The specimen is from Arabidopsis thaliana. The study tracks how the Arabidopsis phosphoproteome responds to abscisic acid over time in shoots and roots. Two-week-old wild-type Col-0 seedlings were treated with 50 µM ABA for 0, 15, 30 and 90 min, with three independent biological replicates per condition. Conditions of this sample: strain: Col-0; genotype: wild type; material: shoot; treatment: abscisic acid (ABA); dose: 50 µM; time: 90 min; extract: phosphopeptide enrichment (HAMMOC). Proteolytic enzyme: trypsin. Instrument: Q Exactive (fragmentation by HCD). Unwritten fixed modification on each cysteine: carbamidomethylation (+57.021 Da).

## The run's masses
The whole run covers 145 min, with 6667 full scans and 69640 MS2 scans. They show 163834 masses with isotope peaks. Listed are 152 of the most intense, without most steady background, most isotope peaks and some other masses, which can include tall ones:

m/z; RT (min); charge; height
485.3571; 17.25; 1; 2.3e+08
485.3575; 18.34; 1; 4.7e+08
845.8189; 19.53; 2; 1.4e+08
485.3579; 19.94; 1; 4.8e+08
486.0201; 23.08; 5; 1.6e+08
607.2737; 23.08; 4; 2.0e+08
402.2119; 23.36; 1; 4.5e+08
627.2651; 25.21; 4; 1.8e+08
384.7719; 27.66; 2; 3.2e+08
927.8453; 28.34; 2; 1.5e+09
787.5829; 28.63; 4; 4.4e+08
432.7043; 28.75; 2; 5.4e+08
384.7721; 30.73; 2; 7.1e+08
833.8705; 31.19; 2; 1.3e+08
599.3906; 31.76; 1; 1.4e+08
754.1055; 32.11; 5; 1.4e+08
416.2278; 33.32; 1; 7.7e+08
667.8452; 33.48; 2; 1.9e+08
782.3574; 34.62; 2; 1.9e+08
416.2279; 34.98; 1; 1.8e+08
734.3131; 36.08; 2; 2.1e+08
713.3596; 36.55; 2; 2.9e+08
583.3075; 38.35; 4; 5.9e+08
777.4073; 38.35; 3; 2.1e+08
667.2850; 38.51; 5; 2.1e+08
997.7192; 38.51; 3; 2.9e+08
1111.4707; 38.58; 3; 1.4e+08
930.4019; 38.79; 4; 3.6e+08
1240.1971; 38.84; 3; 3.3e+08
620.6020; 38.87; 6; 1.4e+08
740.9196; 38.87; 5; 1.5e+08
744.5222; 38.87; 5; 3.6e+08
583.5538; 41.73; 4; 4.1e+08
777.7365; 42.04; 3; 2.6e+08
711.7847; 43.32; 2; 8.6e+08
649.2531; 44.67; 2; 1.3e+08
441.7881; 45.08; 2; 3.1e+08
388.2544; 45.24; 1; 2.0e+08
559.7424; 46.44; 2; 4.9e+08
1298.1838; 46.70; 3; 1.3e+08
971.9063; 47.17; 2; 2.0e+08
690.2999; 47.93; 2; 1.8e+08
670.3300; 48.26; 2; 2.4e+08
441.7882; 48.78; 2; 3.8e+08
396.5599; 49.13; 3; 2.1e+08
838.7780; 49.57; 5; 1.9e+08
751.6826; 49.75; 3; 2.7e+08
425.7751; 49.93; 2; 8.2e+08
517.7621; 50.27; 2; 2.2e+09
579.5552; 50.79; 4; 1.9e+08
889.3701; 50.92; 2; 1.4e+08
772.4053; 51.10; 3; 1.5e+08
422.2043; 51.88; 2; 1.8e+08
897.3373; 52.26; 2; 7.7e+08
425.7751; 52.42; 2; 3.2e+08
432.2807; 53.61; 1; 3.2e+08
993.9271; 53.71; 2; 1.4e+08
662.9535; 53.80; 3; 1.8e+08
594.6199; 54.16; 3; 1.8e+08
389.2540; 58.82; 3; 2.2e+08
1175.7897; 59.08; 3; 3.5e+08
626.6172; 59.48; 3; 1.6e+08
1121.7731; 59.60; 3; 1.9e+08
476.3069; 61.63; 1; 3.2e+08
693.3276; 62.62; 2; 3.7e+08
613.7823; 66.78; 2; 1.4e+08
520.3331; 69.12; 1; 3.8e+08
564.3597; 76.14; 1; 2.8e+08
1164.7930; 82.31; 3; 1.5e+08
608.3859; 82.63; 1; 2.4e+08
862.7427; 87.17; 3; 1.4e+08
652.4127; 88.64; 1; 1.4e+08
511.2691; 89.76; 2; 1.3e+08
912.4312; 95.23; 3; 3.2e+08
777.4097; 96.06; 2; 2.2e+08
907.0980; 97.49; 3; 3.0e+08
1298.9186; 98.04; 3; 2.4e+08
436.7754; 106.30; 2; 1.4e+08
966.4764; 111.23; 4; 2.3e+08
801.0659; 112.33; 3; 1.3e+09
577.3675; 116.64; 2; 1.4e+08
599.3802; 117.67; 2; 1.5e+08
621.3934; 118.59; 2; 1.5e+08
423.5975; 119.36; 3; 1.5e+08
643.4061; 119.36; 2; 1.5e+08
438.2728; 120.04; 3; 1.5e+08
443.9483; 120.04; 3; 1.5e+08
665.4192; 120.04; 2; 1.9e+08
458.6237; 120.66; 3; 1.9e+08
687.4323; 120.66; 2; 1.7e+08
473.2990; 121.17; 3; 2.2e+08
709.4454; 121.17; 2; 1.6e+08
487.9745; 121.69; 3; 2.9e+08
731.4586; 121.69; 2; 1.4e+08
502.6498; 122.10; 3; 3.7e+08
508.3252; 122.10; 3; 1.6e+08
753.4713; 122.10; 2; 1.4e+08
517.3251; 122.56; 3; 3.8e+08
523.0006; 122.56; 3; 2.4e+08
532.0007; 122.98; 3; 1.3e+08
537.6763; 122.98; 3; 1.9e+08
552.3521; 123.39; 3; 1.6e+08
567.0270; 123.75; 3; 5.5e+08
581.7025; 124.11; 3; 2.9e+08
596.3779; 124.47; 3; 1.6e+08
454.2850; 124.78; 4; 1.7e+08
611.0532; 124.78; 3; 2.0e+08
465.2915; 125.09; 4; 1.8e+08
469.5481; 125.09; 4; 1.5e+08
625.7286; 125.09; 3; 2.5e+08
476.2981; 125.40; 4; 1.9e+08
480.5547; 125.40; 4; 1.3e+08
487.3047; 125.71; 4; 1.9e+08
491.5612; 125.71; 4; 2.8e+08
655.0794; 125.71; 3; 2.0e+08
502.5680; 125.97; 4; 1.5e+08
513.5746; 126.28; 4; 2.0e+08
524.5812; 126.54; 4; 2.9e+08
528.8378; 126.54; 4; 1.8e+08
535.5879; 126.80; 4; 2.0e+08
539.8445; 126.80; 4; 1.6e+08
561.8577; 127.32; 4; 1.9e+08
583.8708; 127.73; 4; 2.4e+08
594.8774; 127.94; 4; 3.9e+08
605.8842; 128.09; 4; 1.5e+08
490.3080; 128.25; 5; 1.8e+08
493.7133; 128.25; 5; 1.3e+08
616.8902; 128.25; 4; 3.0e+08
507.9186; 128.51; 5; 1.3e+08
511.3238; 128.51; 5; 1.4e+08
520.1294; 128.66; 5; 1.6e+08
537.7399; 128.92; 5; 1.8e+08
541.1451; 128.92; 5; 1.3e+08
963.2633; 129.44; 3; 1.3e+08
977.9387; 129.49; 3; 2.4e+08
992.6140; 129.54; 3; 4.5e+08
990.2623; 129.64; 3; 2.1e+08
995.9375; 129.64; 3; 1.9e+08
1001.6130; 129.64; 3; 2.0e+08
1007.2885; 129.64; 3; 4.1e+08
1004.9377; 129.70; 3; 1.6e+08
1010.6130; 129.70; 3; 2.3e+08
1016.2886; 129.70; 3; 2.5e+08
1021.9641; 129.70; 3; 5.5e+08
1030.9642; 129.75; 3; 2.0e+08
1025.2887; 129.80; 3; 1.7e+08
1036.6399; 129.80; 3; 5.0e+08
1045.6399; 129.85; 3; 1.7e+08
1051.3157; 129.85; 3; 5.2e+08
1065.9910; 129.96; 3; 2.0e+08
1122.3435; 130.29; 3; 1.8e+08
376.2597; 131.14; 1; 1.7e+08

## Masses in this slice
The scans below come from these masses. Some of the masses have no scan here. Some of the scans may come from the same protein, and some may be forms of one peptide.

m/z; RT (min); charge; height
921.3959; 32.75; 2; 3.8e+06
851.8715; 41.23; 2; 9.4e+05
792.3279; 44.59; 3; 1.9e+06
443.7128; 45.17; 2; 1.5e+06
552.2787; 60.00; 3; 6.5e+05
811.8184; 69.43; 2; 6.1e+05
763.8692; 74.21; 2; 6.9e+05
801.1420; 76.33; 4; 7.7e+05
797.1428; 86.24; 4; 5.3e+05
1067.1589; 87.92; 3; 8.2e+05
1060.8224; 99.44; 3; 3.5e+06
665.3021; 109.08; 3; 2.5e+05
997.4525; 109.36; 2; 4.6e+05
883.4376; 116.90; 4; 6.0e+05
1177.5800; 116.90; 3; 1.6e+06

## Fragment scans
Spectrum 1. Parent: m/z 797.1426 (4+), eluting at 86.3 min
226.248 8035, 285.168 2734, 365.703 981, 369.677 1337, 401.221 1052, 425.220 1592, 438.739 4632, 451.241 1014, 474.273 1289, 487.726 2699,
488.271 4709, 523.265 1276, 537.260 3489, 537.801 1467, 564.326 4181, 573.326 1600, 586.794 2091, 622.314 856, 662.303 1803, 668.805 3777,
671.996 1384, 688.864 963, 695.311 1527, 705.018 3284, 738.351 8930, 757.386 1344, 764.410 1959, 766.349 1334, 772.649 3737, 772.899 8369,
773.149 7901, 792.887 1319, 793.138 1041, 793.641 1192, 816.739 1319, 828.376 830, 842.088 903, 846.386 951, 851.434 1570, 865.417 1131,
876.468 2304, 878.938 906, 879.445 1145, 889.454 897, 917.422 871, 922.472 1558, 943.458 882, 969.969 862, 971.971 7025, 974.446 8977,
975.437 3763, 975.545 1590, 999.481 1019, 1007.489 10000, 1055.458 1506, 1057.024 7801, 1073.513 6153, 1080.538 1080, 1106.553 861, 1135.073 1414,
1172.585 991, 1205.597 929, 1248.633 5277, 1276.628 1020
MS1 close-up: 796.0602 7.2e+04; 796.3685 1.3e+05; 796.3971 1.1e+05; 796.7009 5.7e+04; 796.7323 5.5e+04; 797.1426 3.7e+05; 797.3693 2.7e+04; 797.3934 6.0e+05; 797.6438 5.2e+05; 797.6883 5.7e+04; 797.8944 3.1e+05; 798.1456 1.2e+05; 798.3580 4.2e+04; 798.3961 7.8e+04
Match: RQPS(ph)LPSAGVVAGENEHKPASAALPTDFMK, probability 99%
From: YTH domain-containing family protein (At3g13060, A0A384LL64)
Peak labels:
285.168: b2
369.677: y6 2+
425.220: y3
438.739: b9-H3PO4 2+
451.241: b4-H3PO4
487.726: b9 2+
488.271: b10-H3PO4 2+
537.260: b10 2+
537.801: b11-H3PO4 2+
564.326: b5-H3PO4
573.326: b12-H3PO4 2+
586.794: b11 2+
622.314: b12 2+
662.303: b5
671.996: y19 3+
688.864: y13 2+
705.018: y20 3+
738.351: y6
772.649: precursor-H3PO4 4+
772.899: precursor-H3PO4 4+ 13C
773.149: precursor-H3PO4 4+ 13C2
792.887: precursor-NH3 4+
793.138: precursor-NH3 4+ 13C
816.739: b24 3+
828.376: b7-H2O
842.088: y25 3+
846.386: b7
851.434: y7
876.468: b9-H3PO4
878.938: y16 2+
879.445: y16 2+ 13C
917.422: b8
922.472: y8
943.458: y17 2+
971.971: y18 2+
974.446: b9
975.545: b10-H3PO4
1007.489: y19 2+
1057.024: y20 2+
1073.513: b10
1080.538: y10
1106.553: y21 2+
1135.073: y22 2+
1172.585: b11
1205.597: y24-NH3 2+
1248.633: y12

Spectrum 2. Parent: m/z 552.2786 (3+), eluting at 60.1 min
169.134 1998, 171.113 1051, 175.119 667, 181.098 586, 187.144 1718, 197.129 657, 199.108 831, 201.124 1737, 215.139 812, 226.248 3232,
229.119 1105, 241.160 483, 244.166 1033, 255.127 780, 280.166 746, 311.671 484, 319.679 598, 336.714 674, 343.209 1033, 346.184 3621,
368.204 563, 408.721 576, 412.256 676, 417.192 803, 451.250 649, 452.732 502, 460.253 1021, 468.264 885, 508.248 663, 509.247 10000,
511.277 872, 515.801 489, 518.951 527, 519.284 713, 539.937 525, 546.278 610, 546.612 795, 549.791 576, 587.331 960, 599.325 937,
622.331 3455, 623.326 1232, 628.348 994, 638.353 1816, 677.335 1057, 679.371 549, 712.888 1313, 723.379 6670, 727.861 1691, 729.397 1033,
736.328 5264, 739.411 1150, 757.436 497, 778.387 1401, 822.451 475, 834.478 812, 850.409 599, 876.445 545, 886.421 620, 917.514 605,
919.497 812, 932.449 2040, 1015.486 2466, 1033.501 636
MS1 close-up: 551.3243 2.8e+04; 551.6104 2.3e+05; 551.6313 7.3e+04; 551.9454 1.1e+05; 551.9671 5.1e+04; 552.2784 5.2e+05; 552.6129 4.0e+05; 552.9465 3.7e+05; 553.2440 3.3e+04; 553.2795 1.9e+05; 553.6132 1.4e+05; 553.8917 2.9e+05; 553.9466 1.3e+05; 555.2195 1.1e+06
Match: KTLS(ph)PEPVTIYGNR, probability 85% or KT(ph)LSPEPVTIYGNR, probability 10%
From: hypothetical protein (At3g15570, A0A7G2EL69)
Peak labels for the first candidate:
169.134: int PV-CO
175.119: y1
187.144: int TL-CO
197.129: int PV
201.124: int VT
215.139: int TL
255.127: y4 2+
311.671: y5 2+
319.679: b6-H3PO4 2+
346.184: y3
368.204: b7-H3PO4 2+
412.256: b4-H3PO4
417.192: b7 2+
451.250: y8-H2O 2+
460.253: y8 2+
468.264: b9-H3PO4 2+
508.248: b9-H2O 2+
509.247: y4
546.278: precursor-H2O 3+
546.612: precursor-H2O 3+ 13C
622.331: y5
638.353: b6-H3PO4
723.379: y6
736.328: b6
822.451: y7
834.478: b8-H3PO4
919.497: y8
932.449: b8
1015.486: b9-H2O
1033.501: b9

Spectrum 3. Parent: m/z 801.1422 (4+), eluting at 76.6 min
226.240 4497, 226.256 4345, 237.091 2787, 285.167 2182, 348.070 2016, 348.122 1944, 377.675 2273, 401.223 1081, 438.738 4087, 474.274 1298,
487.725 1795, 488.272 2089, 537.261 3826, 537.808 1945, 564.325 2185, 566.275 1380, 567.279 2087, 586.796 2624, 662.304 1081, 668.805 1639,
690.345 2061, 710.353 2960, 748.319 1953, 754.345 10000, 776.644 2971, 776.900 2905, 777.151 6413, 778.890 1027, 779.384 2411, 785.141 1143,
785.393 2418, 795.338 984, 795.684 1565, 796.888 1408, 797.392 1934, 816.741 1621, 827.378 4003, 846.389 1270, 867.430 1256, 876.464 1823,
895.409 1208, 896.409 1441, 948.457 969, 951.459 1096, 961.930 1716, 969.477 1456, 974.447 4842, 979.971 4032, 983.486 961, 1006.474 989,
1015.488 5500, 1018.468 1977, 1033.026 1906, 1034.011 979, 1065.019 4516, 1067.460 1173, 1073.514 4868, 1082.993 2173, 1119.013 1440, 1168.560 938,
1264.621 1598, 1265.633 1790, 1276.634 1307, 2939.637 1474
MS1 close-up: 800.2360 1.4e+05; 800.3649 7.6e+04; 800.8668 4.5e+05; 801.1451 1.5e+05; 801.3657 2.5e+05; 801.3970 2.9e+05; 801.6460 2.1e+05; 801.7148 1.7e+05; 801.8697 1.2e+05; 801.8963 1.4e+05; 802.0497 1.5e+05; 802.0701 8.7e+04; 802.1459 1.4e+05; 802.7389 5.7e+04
Against scan 1, this peptide measures about 16.00 Da heavier. Recurring here: scan 1's b5, b7, b9, b9 2+, b10, b10 2+, b11 2+ and b24 3+. Shifted by that mass, divided by the ion's charge: that scan's y6 to 754.345, y6 2+ to 377.675, y7 to 867.430, y12 to 1264.621, y17 2+ to 951.459.
Match: RQPS(ph)LPSAGVVAGENEHKPASAALPTDFM(ox)K, probability 90%
From: YTH domain-containing family protein (At3g13060, A0A384LL64)
Peak labels:
285.167: b2
377.675: y6 2+
438.738: b9-H3PO4 2+
487.725: b9 2+
488.272: b10-H3PO4 2+
537.261: b10 2+
537.808: b11-H3PO4 2+
564.325: b5-H3PO4
586.796: b11 2+
662.304: b5
690.345: y6-CH4SO
710.353: y20 3+
754.345: y6
776.644: precursor-H3PO4 4+
776.900: precursor-H3PO4 4+ 13C
777.151: precursor-H3PO4 4+ 13C2
785.141: precursor-CH4SO 4+
785.393: precursor-CH4SO 4+ 13C
796.888: precursor-NH3 4+
816.741: b24 3+
846.389: b7
867.430: y7
876.464: b9-H3PO4
896.409: b17-H2O 2+
951.459: y17 2+
974.447: b9
979.971: y18 2+
983.486: y19-CH4SO 2+
1006.474: y19-H2O 2+
1015.488: y19 2+
1033.026: y20-CH4SO 2+
1065.019: y20 2+
1073.514: b10
1264.621: y12
1265.633: y12 13C

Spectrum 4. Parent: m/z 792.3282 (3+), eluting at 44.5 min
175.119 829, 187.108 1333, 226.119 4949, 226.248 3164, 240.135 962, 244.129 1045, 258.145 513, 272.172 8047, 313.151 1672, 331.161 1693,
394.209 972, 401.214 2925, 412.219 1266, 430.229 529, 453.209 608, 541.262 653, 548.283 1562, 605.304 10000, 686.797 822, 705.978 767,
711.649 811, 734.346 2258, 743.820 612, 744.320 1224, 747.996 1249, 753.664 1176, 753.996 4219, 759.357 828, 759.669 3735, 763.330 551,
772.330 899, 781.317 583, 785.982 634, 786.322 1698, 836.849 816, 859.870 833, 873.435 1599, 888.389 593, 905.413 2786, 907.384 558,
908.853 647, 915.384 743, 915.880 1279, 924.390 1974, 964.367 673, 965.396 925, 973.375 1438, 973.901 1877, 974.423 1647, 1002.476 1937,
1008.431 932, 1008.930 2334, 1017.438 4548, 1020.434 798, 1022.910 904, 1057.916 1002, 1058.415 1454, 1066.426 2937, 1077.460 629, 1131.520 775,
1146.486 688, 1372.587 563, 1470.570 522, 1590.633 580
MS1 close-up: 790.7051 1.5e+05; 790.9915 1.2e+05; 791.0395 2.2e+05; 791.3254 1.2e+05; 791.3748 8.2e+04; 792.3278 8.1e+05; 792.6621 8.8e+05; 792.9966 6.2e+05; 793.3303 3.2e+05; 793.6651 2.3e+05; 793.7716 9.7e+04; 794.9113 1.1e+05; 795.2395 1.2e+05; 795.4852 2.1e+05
Match: GSVSVEKGEEES(ph)GDNGEGFEPR, probability 99%
From: hypothetical protein (At3g15570, A0A7G2EL69)
Peak labels:
175.119: y1
187.108: int SV
226.119: b3-H2O
240.135: int EK-H2O
244.129: b3
258.145: int EK
272.172: y2
313.151: b4-H2O
331.161: b4
401.214: y3
412.219: b5-H2O
430.229: b5
453.209: y8 2+
541.262: b6-H2O
548.283: y4
605.304: y5
686.797: b14-H3PO4 2+
734.346: y6
743.820: b15-H3PO4 2+
759.669: precursor-H3PO4 3+
772.330: b16-H3PO4 2+
786.322: precursor-H2O 3+
836.849: b17-H3PO4 2+
859.870: y16-H3PO4 2+
873.435: b9
888.389: y8-NH3
905.413: y8
908.853: y16 2+
924.390: y17-H3PO4 2+
964.367: y17-H2O 2+
973.375: y17 2+
1002.476: b10
1017.438: y19-H3PO4 2+
1020.434: y9
1022.910: y18 2+
1057.916: y19-NH3 2+
1058.415: y19-NH3 2+ 13C
1066.426: y19 2+
1077.460: y10
1131.520: b11
1146.486: y11-H3PO4
1372.587: b14-H3PO4
1470.570: b14
1590.633: y15-H3PO4

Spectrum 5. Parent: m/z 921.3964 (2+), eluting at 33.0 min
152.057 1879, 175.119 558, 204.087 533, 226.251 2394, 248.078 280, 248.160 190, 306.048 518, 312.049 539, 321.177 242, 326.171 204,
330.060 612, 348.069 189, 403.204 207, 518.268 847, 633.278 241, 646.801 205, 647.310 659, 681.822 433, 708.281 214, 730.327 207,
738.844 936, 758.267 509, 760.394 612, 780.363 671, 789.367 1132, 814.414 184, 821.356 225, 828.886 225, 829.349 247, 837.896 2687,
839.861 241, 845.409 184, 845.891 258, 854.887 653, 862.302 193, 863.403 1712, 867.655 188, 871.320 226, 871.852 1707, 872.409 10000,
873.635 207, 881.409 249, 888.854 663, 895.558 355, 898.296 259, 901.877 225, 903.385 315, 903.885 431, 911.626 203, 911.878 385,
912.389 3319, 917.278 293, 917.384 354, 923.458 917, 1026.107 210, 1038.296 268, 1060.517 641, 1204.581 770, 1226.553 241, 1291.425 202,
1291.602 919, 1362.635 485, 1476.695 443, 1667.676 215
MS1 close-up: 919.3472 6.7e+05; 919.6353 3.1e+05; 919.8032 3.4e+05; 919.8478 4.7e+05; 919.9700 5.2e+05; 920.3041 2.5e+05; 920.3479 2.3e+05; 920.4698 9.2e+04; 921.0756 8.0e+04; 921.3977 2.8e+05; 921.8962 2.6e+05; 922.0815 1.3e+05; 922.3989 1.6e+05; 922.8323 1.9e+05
Match: S(ph)PTNASGSHYLEGGSAAR, probability 95%
From: hypothetical protein (At3g15570, A0A7G2EL69)
Peak labels:
175.119: y1
518.268: y6
647.310: y7
681.822: y14 2+
730.327: y15-NH3 2+
738.844: y15 2+
760.394: y8
780.363: y16-H2O 2+
789.367: y16 2+
821.356: b9-H3PO4
828.886: y17-H2O 2+
837.896: y17 2+
872.409: precursor-H3PO4 2+
912.389: precursor-H2O 2+
923.458: y9
1060.517: y10
1226.553: b12-H3PO4
1291.602: y13
1362.635: y14
1667.676: b17

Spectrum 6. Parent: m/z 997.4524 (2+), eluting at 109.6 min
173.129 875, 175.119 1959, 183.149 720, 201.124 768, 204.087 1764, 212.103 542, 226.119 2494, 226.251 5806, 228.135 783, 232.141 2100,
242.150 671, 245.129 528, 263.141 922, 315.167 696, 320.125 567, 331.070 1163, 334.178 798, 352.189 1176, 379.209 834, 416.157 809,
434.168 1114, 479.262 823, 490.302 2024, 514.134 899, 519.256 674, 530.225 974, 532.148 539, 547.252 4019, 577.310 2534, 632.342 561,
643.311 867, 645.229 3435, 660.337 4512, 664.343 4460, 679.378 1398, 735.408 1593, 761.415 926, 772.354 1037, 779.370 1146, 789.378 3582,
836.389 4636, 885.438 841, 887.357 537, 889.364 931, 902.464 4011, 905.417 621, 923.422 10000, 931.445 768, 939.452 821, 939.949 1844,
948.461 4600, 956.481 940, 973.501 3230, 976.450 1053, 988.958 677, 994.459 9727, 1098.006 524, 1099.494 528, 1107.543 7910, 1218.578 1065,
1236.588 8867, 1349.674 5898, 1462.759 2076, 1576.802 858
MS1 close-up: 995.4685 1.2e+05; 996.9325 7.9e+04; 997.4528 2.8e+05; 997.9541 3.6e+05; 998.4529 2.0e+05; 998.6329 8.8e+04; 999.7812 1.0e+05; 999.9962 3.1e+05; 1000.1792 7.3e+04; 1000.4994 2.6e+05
Match: S(ph)YSNLLELASGDSPTFGR, probability 95%
From: Alpha,alpha-trehalose-phosphate synthase [UDP-forming] 6 (TPS6, Q94AH8)
Peak labels:
175.119: y1
228.135: int NL
232.141: y2
315.167: int SNL
320.125: b3-H3PO4
331.070: b2
379.209: y3
434.168: b4-H3PO4
514.134: b4-H2O
532.148: b4
547.252: b5-H3PO4
577.310: y5
645.229: b5
660.337: b6-H3PO4
664.343: y6
779.370: y7
789.378: b7-H3PO4
836.389: y8
887.357: b7
902.464: b8-H3PO4
905.417: y9-H2O
923.422: y9
948.461: precursor-H3PO4 2+
973.501: b9-H3PO4
976.450: y10-H2O
994.459: y10
1107.543: y11
1218.578: y12-H2O
1236.588: y12
1349.674: y13
1462.759: y14
1576.802: y15

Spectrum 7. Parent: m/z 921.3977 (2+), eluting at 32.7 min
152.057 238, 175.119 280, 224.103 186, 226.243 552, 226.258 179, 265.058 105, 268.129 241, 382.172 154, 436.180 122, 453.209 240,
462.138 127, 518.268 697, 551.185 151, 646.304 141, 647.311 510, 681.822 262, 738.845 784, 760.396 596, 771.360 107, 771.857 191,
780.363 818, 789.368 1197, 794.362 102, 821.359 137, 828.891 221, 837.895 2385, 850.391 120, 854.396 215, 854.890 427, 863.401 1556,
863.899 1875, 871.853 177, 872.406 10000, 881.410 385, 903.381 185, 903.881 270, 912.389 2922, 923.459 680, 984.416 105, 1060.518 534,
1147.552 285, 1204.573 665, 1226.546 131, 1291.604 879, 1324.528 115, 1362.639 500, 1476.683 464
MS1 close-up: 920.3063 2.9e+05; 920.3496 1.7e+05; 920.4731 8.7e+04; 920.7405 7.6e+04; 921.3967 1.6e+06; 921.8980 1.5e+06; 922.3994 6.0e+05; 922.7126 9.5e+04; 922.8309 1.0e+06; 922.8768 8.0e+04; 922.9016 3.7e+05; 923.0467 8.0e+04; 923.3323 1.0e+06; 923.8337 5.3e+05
Same precursor as scan 5 and at about the same time. Recurring here: that scan's y9, y10, y13, y14, y14 2+, y15 2+, y16 2+ and y17 2+.
Match: S(ph)PTNASGSHYLEGGSAAR, probability 98%
From: hypothetical protein (At3g15570, A0A7G2EL69)
Peak labels:
175.119: y1
265.058: b2
268.129: b3-H3PO4
382.172: b4-H3PO4
453.209: b5-H3PO4
462.138: b4-H2O
518.268: y6
551.185: b5
646.304: y13 2+
647.311: y7
681.822: y14 2+
738.845: y15 2+
760.396: y8
780.363: y16-H2O 2+
789.368: y16 2+
821.359: b9-H3PO4
828.891: y17-H2O 2+
837.895: y17 2+
872.406: precursor-H3PO4 2+
912.389: precursor-H2O 2+
923.459: y9
984.416: b10-H3PO4
1060.518: y10
1147.552: y11
1204.573: y12
1226.546: b12-H3PO4
1291.604: y13
1324.528: b12
1362.639: y14
1476.683: y15

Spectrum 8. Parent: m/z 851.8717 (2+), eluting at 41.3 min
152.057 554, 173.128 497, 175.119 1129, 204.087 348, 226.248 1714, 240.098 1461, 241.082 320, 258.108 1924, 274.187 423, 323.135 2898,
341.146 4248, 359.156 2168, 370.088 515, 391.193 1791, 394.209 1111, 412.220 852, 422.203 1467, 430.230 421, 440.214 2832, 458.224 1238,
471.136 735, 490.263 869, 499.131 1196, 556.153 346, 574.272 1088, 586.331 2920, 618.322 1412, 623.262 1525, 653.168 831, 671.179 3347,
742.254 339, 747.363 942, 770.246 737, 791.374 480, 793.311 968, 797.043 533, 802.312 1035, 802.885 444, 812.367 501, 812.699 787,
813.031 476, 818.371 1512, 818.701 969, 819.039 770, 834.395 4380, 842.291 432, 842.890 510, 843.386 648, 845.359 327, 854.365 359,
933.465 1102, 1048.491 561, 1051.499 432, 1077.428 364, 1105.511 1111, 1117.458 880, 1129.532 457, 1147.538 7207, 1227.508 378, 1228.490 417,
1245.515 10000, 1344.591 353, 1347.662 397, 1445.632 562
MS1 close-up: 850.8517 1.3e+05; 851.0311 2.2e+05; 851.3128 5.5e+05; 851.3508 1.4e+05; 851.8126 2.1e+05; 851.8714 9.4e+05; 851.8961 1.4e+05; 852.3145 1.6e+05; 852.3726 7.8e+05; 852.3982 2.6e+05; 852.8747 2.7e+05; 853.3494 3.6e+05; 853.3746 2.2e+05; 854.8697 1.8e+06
Match: EQTVPANNETSAS(ph)FK, probability 55% or EQTVPANNETS(ph)ASFK, probability 25% or EQTVPANNET(ph)SASFK, probability 10%
From: YTH domain-containing family protein (At3g13060, A0A384LL64)
Peak labels for the first candidate:
240.098: b2-H2O
241.082: b2-NH3
258.108: b2
341.146: b3-H2O
359.156: b3
430.230: a4
440.214: b4-H2O
458.224: b4
574.272: y11-H3PO4 2+
623.262: y11 2+
802.885: precursor-H3PO4 2+
1077.428: y9
1147.538: y11-H3PO4
1227.508: y11-H2O
1228.490: y11-NH3
1245.515: y11
1344.591: y12
1347.662: y13-H3PO4
1445.632: y13

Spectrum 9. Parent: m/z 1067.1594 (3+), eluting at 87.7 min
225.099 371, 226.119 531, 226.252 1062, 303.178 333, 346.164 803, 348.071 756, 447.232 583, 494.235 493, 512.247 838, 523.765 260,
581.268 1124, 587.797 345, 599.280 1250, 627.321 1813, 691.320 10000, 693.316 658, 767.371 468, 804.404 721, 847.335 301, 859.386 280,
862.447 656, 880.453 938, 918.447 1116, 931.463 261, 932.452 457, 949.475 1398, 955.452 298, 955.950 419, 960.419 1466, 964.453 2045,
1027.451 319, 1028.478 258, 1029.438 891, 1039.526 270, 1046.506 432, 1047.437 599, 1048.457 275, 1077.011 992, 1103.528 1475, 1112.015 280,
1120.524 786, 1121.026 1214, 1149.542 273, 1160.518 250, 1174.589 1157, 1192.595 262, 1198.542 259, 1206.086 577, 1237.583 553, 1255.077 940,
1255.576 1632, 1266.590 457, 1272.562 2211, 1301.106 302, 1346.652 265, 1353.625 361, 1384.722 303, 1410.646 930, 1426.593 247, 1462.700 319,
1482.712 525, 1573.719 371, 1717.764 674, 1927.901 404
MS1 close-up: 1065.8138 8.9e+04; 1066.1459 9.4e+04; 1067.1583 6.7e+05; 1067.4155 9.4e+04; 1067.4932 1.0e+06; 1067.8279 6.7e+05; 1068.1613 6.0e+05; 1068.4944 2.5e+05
Match: HSSSISPALS(ph)PQPLGSYGSYGQNIPM(ox)GSQR, probability 85% or HSSSIS(ph)PALSPQPLGSYGSYGQNIPM(ox)GSQR, probability 10%
From: YTH domain-containing family protein (At3g13060, A0A384LL64)
Peak labels for the first candidate:
225.099: b2
226.119: int PQ
303.178: y2
346.164: y6 2+
447.232: y4
494.235: b5-H2O
512.247: b5
581.268: b6-H2O
587.797: b12-H3PO4 2+
599.280: b6
627.321: y6-CH4SO
691.320: y6
767.371: b8
804.404: y7
859.386: y16 2+
862.447: b9-H2O
880.453: b9
918.447: y8
932.452: y18-CH4SO 2+
949.475: b10-H3PO4
955.452: y18-H2O 2+
955.950: y18-H2O 2+ 13C
964.453: y18 2+
1028.478: y19 2+
1029.438: b10-H2O
1039.526: y10-CH4SO
1046.506: y9
1077.011: y20 2+
1103.528: y10
1149.542: b23-H3PO4 2+
1160.518: y21 2+
1174.589: b12-H3PO4
1198.542: b23 2+
1206.086: b24-H3PO4 2+
1255.077: b24 2+
1255.576: b24 2+ 13C
1266.590: y11
1272.562: b12
1301.106: y24 2+
1346.652: y13-CH4SO
1353.625: y12
1384.722: b14-H3PO4
1410.646: y13
1482.712: b14
1573.719: y14
1717.764: y16
1927.901: y18

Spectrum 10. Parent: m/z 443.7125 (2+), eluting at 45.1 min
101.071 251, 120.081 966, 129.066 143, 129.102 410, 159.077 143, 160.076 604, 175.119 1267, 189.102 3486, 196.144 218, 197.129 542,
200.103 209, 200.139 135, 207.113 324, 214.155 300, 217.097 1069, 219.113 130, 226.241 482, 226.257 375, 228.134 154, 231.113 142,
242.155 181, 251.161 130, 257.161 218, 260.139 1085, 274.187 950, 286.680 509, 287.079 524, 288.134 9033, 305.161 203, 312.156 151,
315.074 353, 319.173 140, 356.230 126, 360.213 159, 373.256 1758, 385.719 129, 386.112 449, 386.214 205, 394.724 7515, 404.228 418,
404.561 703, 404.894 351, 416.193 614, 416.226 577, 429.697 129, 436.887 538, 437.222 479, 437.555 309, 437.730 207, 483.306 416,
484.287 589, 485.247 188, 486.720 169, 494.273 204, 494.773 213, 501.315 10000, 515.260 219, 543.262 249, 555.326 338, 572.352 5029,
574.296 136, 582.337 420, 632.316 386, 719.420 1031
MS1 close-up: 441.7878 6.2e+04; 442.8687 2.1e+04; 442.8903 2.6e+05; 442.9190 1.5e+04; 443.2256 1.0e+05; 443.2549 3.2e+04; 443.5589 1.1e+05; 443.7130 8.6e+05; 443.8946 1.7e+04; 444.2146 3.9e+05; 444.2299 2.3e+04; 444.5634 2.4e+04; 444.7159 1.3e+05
Match: S(ph)FAQVVR, probability 99%
From: YTH domain-containing family protein (At3g13060, A0A384LL64)
Peak labels:
101.071: imm Q
120.081: imm F
175.119: y1
200.103: int AQ
200.139: int QV-CO
217.097: b2-H3PO4
219.113: int FA
228.134: int QV
251.161: y4 2+
257.161: y2-NH3
274.187: y2
286.680: y5 2+
287.079: a2
288.134: b3-H3PO4
315.074: b2
356.230: y3-NH3
360.213: y6 2+
373.256: y3
386.112: b3
394.724: precursor-H3PO4 2+
416.193: b4-H3PO4
483.306: y4-H2O
484.287: y4-NH3
501.315: y4
515.260: b5-H3PO4
555.326: y5-NH3
572.352: y5
719.420: y6

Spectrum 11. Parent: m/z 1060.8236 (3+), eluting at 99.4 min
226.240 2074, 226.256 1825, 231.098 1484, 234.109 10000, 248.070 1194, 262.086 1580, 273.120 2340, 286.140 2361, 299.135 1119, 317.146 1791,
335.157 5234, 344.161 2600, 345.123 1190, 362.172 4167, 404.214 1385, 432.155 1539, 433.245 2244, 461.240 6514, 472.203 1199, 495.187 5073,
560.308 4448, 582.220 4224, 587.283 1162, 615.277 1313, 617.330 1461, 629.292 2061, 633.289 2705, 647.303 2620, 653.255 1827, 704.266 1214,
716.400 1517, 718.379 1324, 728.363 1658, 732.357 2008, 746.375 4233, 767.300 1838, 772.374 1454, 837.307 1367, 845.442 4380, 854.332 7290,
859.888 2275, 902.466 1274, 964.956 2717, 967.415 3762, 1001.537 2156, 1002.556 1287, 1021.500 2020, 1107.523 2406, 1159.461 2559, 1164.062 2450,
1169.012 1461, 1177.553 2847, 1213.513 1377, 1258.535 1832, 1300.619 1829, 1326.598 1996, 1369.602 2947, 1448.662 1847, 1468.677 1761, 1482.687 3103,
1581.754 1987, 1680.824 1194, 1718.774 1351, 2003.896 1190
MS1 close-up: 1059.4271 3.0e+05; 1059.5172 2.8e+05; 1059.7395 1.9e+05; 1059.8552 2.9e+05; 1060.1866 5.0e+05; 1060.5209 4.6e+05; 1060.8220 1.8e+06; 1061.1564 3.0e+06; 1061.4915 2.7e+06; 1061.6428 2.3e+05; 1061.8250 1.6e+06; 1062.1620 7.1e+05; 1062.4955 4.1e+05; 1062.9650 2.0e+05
Match: no reliable match

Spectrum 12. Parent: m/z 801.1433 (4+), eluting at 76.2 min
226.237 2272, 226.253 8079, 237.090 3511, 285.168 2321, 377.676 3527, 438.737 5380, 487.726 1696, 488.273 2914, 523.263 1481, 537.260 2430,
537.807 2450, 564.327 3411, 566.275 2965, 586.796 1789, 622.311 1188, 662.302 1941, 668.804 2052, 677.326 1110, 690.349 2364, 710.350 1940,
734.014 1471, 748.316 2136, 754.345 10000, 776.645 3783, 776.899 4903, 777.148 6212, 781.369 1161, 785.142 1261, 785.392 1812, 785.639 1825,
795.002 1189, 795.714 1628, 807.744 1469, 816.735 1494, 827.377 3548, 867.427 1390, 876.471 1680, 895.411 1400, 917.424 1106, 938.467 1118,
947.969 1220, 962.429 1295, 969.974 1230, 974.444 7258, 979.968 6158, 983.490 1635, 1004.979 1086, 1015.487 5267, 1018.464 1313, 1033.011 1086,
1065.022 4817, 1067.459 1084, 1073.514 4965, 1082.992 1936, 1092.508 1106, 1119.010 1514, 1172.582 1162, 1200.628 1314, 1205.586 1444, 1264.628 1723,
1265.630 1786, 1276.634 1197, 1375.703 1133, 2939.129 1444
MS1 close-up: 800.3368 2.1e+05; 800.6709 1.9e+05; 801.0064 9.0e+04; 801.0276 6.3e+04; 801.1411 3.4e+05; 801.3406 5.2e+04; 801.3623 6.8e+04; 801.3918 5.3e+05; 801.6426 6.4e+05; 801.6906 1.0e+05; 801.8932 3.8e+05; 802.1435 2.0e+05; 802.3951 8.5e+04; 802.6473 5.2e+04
The same precursor as scan 3 and at about the same time. The peaks in common include scan 3's y6, y6 2+, y7, y12, y18 2+, y19 2+, y20 2+ and y20 3+.
Match: RQPS(ph)LPSAGVVAGENEHKPASAALPTDFM(ox)K, probability 90%
From: YTH domain-containing family protein (At3g13060, A0A384LL64)
Peak labels:
285.168: b2
377.676: y6 2+
438.737: b9-H3PO4 2+
487.726: b9 2+
488.273: b10-H3PO4 2+
537.260: b10 2+
537.807: b11-H3PO4 2+
564.327: b5-H3PO4
586.796: b11 2+
622.311: b12 2+
662.302: b5
677.326: y19 3+
690.349: y6-CH4SO
710.350: y20 3+
754.345: y6
776.645: precursor-H3PO4 4+
776.899: precursor-H3PO4 4+ 13C
777.148: precursor-H3PO4 4+ 13C2
785.142: precursor-CH4SO 4+
785.392: precursor-CH4SO 4+ 13C
785.639: precursor-CH4SO 4+ 13C2
816.735: b24 3+
867.427: y7
876.471: b9-H3PO4
917.424: b8
938.467: y8
947.969: y18-CH4SO 2+
974.444: b9
979.968: y18 2+
983.490: y19-CH4SO 2+
1015.487: y19 2+
1065.022: y20 2+
1073.514: b10
1172.582: b11
1200.628: y12-CH4SO
1264.628: y12
1265.630: y12 13C
1375.703: y13-NH3

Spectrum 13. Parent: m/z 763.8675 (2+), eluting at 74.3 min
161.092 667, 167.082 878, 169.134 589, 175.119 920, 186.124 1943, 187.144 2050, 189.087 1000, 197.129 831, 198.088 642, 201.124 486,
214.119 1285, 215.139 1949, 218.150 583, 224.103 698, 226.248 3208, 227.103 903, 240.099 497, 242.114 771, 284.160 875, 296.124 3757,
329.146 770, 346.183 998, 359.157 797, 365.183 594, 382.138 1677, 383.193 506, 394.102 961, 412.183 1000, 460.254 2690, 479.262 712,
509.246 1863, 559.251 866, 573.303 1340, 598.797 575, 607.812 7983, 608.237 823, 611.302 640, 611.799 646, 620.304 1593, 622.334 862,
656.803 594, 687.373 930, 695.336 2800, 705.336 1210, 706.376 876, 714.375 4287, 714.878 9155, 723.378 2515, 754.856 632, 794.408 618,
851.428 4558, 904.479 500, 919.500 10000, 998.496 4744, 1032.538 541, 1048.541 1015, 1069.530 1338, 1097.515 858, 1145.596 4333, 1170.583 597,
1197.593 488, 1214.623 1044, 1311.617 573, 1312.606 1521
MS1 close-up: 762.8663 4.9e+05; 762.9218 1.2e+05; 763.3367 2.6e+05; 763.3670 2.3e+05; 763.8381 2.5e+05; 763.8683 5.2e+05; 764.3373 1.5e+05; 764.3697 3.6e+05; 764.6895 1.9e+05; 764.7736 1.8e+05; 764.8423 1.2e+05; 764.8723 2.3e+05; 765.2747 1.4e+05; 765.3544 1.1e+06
Compared with scan 2, this peptide measures about 128.09 Da lighter. The peaks in common include scan 2's y1, y3, y4, y5, y6, y8 and y8 2+. Shifted by that mass: that scan's b6 to 608.237 (b5 here).
Match: TLS(ph)PEPVTIYGNR, probability 99%
From: hypothetical protein (At3g15570, A0A7G2EL69)
Peak labels:
175.119: y1
187.144: a2
197.129: b2-H2O
201.124: int VT
215.139: b2
227.103: int PE
284.160: b3-H3PO4
346.183: y3
382.138: b3
394.102: int S(ph)PE
460.254: y8 2+
509.246: y4
573.303: y10 2+
607.812: y11-H3PO4 2+
608.237: b5
622.334: y5
656.803: y11 2+
706.376: b7-H3PO4
714.878: precursor-H3PO4 2+
723.378: y6
754.856: precursor-H2O 2+
919.500: y8
1048.541: y9
1145.596: y10
1214.623: y11-H3PO4
1312.606: y11

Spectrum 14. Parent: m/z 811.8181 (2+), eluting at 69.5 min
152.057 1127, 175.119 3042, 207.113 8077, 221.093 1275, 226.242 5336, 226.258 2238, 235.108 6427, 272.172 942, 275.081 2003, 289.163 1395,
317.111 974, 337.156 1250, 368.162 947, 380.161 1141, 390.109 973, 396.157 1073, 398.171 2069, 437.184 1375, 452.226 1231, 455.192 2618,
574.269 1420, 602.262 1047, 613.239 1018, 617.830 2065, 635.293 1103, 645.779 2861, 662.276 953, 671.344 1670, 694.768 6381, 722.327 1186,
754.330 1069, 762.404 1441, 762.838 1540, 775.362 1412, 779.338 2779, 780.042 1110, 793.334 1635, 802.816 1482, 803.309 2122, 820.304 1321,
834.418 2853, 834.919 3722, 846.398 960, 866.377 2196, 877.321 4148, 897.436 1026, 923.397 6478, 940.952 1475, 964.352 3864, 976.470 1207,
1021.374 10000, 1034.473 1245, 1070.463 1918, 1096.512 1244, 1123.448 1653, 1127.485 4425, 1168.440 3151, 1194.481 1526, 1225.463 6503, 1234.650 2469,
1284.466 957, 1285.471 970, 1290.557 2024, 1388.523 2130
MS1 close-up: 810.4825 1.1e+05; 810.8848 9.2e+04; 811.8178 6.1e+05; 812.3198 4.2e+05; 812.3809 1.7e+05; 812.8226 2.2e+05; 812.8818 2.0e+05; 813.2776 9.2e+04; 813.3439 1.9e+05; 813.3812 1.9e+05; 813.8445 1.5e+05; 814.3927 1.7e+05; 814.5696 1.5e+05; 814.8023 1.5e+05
Match: SFYGFGSGSNS(ph)YNR, probability 95%
From: YTH domain-containing family protein (At3g13060, A0A384LL64)
Peak labels:
175.119: y1
207.113: a2
221.093: int YG
235.108: b2
289.163: y2
368.162: int FYG
380.161: b3-H2O
398.171: b3
437.184: b4-H2O
452.226: y3
455.192: b4
574.269: a5
602.262: b5
613.239: y11 2+
635.293: y5-H3PO4
645.779: y12-H3PO4 2+
694.768: y12 2+
722.327: y6-H3PO4
779.338: y7-H3PO4
802.816: precursor-H2O 2+
803.309: precursor-NH3 2+
820.304: y6
866.377: y8-H3PO4
877.321: y7
923.397: y9-H3PO4
964.352: y8
1021.374: y9
1070.463: y10-H3PO4
1127.485: y11-H3PO4
1168.440: y10
1225.463: y11
1290.557: y12-H3PO4
1388.523: y12

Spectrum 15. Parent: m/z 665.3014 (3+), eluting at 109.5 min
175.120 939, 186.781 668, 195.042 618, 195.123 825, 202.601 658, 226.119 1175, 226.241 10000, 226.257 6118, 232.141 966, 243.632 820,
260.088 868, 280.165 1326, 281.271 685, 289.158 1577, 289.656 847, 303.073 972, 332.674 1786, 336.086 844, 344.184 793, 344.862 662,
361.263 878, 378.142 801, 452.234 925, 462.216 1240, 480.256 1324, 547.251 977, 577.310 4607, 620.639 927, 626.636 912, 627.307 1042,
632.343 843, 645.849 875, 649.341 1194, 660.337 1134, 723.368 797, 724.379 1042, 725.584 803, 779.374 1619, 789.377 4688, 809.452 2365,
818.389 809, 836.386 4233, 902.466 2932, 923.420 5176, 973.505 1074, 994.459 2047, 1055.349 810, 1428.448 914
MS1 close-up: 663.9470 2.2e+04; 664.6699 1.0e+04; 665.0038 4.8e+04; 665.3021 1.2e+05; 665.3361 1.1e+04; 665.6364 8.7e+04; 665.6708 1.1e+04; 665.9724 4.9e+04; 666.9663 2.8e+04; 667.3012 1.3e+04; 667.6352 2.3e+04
The same neutral mass as scan 6, in a different charge state and at about the same time. Recurring here: scan 6's y1, y2, y5, y7, y8, y9 and y10.
Match: S(ph)YSNLLELASGDSPTFGR, probability 70% or SYS(ph)NLLELASGDSPTFGR, probability 25%
From: Alpha,alpha-trehalose-phosphate synthase [UDP-forming] 6 (TPS6, Q94AH8)
Peak labels for the first candidate:
175.120: y1
232.141: y2
260.088: int SGD
289.158: y5 2+
303.073: a2
332.674: y6 2+
462.216: y9 2+
480.256: y4
547.251: b5-H3PO4
577.310: y5
660.337: b6-H3PO4
723.368: y14-NH3 2+
779.374: y7
789.377: b7-H3PO4
818.389: y8-H2O
836.386: y8
902.466: b8-H3PO4
923.420: y9
973.505: b9-H3PO4
994.459: y10

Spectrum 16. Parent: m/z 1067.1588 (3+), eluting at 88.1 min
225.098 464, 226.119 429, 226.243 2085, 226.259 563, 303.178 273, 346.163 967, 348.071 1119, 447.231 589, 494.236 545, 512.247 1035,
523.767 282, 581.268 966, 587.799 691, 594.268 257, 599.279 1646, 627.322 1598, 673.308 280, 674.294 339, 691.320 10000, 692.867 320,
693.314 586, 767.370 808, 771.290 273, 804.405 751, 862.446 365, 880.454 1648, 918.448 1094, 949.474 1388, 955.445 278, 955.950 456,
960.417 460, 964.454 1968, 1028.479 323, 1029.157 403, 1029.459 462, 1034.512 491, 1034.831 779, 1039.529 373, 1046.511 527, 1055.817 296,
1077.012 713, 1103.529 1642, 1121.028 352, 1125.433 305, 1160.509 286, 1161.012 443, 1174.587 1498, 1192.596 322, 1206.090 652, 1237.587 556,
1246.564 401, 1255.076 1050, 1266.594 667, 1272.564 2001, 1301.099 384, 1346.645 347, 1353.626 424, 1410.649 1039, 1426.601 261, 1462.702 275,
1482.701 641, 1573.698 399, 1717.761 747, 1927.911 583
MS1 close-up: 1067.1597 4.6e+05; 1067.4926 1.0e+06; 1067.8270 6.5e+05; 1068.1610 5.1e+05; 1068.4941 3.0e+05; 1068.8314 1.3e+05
Same precursor as scan 9 and at about the same time. Recurring here: that scan's y14, y16, y18, y18 2+, y19 2+, y20 2+, y21 2+ and y24 2+.
Match: HSSSISPALS(ph)PQPLGSYGSYGQNIPM(ox)GSQR, probability 99%
From: YTH domain-containing family protein (At3g13060, A0A384LL64)
Peak labels:
225.098: b2
226.119: int PQ
303.178: y2
346.163: y6 2+
447.231: y4
494.236: b5-H2O
512.247: b5
523.767: b11-H3PO4 2+
581.268: b6-H2O
587.799: b12-H3PO4 2+
594.268: y5
599.279: b6
627.322: y6-CH4SO
673.308: y6-H2O
674.294: y6-NH3
691.320: y6
692.867: b14-H3PO4 2+
767.370: b8
804.405: y7
862.446: b9-H2O
880.454: b9
918.448: y8
949.474: b10-H3PO4
955.445: y18-H2O 2+
955.950: y18-H2O 2+ 13C
964.454: y18 2+
1028.479: y19 2+
1039.529: y10-CH4SO
1046.511: y9
1077.012: y20 2+
1103.529: y10
1160.509: y21 2+
1161.012: y21 2+ 13C
1174.587: b12-H3PO4
1206.090: b24-H3PO4 2+
1246.564: b24-NH3 2+
1255.076: b24 2+
1266.594: y11
1272.564: b12
1301.099: y24 2+
1346.645: y13-CH4SO
1353.626: y12
1410.649: y13
1482.701: b14
1573.698: y14
1717.761: y16
1927.911: y18

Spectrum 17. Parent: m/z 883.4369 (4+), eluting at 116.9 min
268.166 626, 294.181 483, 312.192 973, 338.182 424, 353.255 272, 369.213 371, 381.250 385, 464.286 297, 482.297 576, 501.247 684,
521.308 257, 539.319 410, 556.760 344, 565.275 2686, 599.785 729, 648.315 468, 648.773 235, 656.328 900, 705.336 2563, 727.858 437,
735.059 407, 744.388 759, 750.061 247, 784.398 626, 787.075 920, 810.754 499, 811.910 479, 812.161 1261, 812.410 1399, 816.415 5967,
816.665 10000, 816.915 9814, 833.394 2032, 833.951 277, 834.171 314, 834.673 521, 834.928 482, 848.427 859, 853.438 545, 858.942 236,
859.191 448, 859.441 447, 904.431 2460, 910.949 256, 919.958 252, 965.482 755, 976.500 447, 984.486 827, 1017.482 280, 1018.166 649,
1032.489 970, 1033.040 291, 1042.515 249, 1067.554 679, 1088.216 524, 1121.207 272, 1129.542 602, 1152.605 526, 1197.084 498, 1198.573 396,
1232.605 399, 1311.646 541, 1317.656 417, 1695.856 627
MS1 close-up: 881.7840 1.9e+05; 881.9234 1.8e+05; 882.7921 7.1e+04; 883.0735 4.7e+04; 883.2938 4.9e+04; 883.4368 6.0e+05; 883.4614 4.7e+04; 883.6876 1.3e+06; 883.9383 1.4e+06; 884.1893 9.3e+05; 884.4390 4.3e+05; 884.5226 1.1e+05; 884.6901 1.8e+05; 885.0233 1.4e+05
Match: VAPLTGPYGLAGDFAGHLPSSILS(ph)PQAQGFYYR, probability 99%
From: YTH domain-containing family protein (At3g13060, A0A384LL64)
Peak labels:
268.166: b3
294.181: int PLT-H2O
312.192: int PLT
338.182: y2
353.255: a4
369.213: int PLTG
381.250: b4
464.286: b5-H2O
482.297: b5
501.247: y3
521.308: b6-H2O
539.319: b6
556.760: y9-NH3 2+
565.275: y9 2+
599.785: y10-H3PO4 2+
648.315: y4
648.773: y10 2+
656.328: y11-H3PO4 2+
705.336: y5
833.394: y6
848.427: y15-H3PO4 2+
858.942: precursor-H3PO4 4+
859.191: precursor-H3PO4 4+ 13C
859.441: precursor-H3PO4 4+ 13C2
904.431: y7
1032.489: y8
1129.542: y9
1152.605: b24-H3PO4 2+
1197.084: y22-H3PO4 2+
1198.573: y10-H3PO4
1232.605: y23-H3PO4 2+
1311.646: y11-H3PO4
1317.656: y25-H3PO4 2+
1695.856: y15-H3PO4

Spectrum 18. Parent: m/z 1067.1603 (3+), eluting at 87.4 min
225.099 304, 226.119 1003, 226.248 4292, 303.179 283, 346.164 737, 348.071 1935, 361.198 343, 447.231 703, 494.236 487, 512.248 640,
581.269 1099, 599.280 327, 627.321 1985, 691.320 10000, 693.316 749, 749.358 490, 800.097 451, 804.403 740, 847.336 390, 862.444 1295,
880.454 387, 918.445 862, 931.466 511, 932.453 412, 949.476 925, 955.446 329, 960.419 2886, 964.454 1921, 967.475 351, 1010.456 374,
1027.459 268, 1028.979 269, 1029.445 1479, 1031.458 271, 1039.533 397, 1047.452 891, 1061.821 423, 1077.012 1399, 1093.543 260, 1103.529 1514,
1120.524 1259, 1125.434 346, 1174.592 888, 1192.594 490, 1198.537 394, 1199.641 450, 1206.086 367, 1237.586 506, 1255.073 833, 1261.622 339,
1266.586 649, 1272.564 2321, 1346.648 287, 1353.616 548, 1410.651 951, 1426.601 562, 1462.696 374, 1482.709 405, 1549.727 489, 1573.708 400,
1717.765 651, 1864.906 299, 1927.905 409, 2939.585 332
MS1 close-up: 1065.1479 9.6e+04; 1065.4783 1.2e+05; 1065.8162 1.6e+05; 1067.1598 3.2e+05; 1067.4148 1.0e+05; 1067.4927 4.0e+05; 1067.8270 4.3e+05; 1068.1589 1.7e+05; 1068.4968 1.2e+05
Same precursor as scan 9 and at about the same time. A modification may sit on another residue here, which would move the fragments between the two sites. Shared peaks include that scan's y11, y12, y13, y14, y16, y18, y18 2+ and y20 2+.
Match: HSSSIS(ph)PALSPQPLGSYGSYGQNIPM(ox)GSQR, probability 98%
From: YTH domain-containing family protein (At3g13060, A0A384LL64)
Peak labels:
225.099: b2
226.119: int PQ
303.179: y2
346.164: y6 2+
447.231: y4
494.236: b5-H2O
512.248: b5
581.269: b6-H3PO4
627.321: y6-CH4SO
691.320: y6
749.358: b8-H3PO4
804.403: y7
847.336: b8
862.444: b9-H3PO4
918.445: y8
932.453: y18-CH4SO 2+
949.476: b10-H3PO4
955.446: y18-H2O 2+
960.419: b9
964.454: y18 2+
1029.445: b10-H2O
1039.533: y10-CH4SO
1047.452: b10
1077.012: y20 2+
1103.529: y10
1120.524: y21 2+
1174.592: b12-H3PO4
1198.537: b23 2+
1206.086: b24-H3PO4 2+
1255.073: b24 2+
1266.586: y11
1272.564: b12
1346.648: y13-CH4SO
1353.616: y12
1410.651: y13
1482.709: b14
1573.708: y14
1717.765: y16
1927.905: y18

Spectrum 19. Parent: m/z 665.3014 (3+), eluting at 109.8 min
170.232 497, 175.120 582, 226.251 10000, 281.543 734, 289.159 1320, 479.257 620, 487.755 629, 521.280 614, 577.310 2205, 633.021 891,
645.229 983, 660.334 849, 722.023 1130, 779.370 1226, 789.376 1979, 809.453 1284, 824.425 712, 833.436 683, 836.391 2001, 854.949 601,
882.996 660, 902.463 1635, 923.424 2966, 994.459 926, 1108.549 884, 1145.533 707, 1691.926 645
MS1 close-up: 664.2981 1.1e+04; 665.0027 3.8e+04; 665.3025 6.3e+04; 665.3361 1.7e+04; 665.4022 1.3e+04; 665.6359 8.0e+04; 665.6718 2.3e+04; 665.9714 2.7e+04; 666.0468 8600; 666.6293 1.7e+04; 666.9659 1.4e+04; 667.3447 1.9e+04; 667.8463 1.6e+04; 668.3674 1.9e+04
Same neutral mass as scan 6, at another charge and at about the same time. The peaks in common include scan 6's b5, y1, y5, y7, y8, y9 and y10.
Match: S(ph)YSNLLELASGDSPTFGR, probability 65% or SYS(ph)NLLELASGDSPTFGR, probability 35%
From: Alpha,alpha-trehalose-phosphate synthase [UDP-forming] 6 (TPS6, Q94AH8)
Peak labels for the first candidate:
175.120: y1
289.159: y5 2+
577.310: y5
645.229: b5
660.334: b6-H3PO4
779.370: y7
789.376: b7-H3PO4
836.391: y8
902.463: b8-H3PO4
923.424: y9
994.459: y10

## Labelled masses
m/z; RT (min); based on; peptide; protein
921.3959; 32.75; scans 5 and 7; S(ph)PTNASGSHYLEGGSAAR; hypothetical protein (A0A7G2EL69)
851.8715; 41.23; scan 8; EQTVPANNETSAS(ph)FK (site uncertain); YTH domain-containing family protein (A0A384LL64)
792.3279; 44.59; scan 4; GSVSVEKGEEES(ph)GDNGEGFEPR; hypothetical protein (A0A7G2EL69)
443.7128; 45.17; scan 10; S(ph)FAQVVR; YTH domain-containing family protein (A0A384LL64)
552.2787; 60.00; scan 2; KTLS(ph)PEPVTIYGNR (site uncertain); hypothetical protein (A0A7G2EL69)
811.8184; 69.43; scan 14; SFYGFGSGSNS(ph)YNR; YTH domain-containing family protein (A0A384LL64)
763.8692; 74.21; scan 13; TLS(ph)PEPVTIYGNR; hypothetical protein (A0A7G2EL69)
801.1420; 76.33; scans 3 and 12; RQPS(ph)LPSAGVVAGENEHKPASAALPTDFM(ox)K; YTH domain-containing family protein (A0A384LL64)
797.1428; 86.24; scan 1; RQPS(ph)LPSAGVVAGENEHKPASAALPTDFMK; YTH domain-containing family protein (A0A384LL64)
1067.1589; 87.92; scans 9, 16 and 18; HSSSISPALS(ph)PQPLGSYGSYGQNIPM(ox)GSQR; YTH domain-containing family protein (A0A384LL64)
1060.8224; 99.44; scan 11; unlabelled; -
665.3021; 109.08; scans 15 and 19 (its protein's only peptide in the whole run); S(ph)YSNLLELASGDSPTFGR (site uncertain); TPS6 (rests on one peptide)
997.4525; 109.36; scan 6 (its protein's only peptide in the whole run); S(ph)YSNLLELASGDSPTFGR; TPS6 (rests on one peptide)
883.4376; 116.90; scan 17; VAPLTGPYGLAGDFAGHLPSSILS(ph)PQAQGFYYR; YTH domain-containing family protein (A0A384LL64)
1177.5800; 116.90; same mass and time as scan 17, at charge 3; VAPLTGPYGLAGDFAGHLPSSILS(ph)PQAQGFYYR; YTH domain-containing family protein (A0A384LL64)

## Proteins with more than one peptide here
- Scans 1, 3, 8, 9, 10, 12, 14, 16, 17 and 18: 6 peptides of YTH domain-containing family protein (At3g13060, A0A384LL64). These scans cover residues 25-39, 53-85, 244-273, 276-289, 565-594 and 599-605 of its 634 residues.
- Scans 2, 4, 5, 7 and 13: 4 peptides of hypothetical protein (At3g15570, A0A7G2EL69). These scans cover residues 3-16, 326-343 and 407-428 of its 452 residues.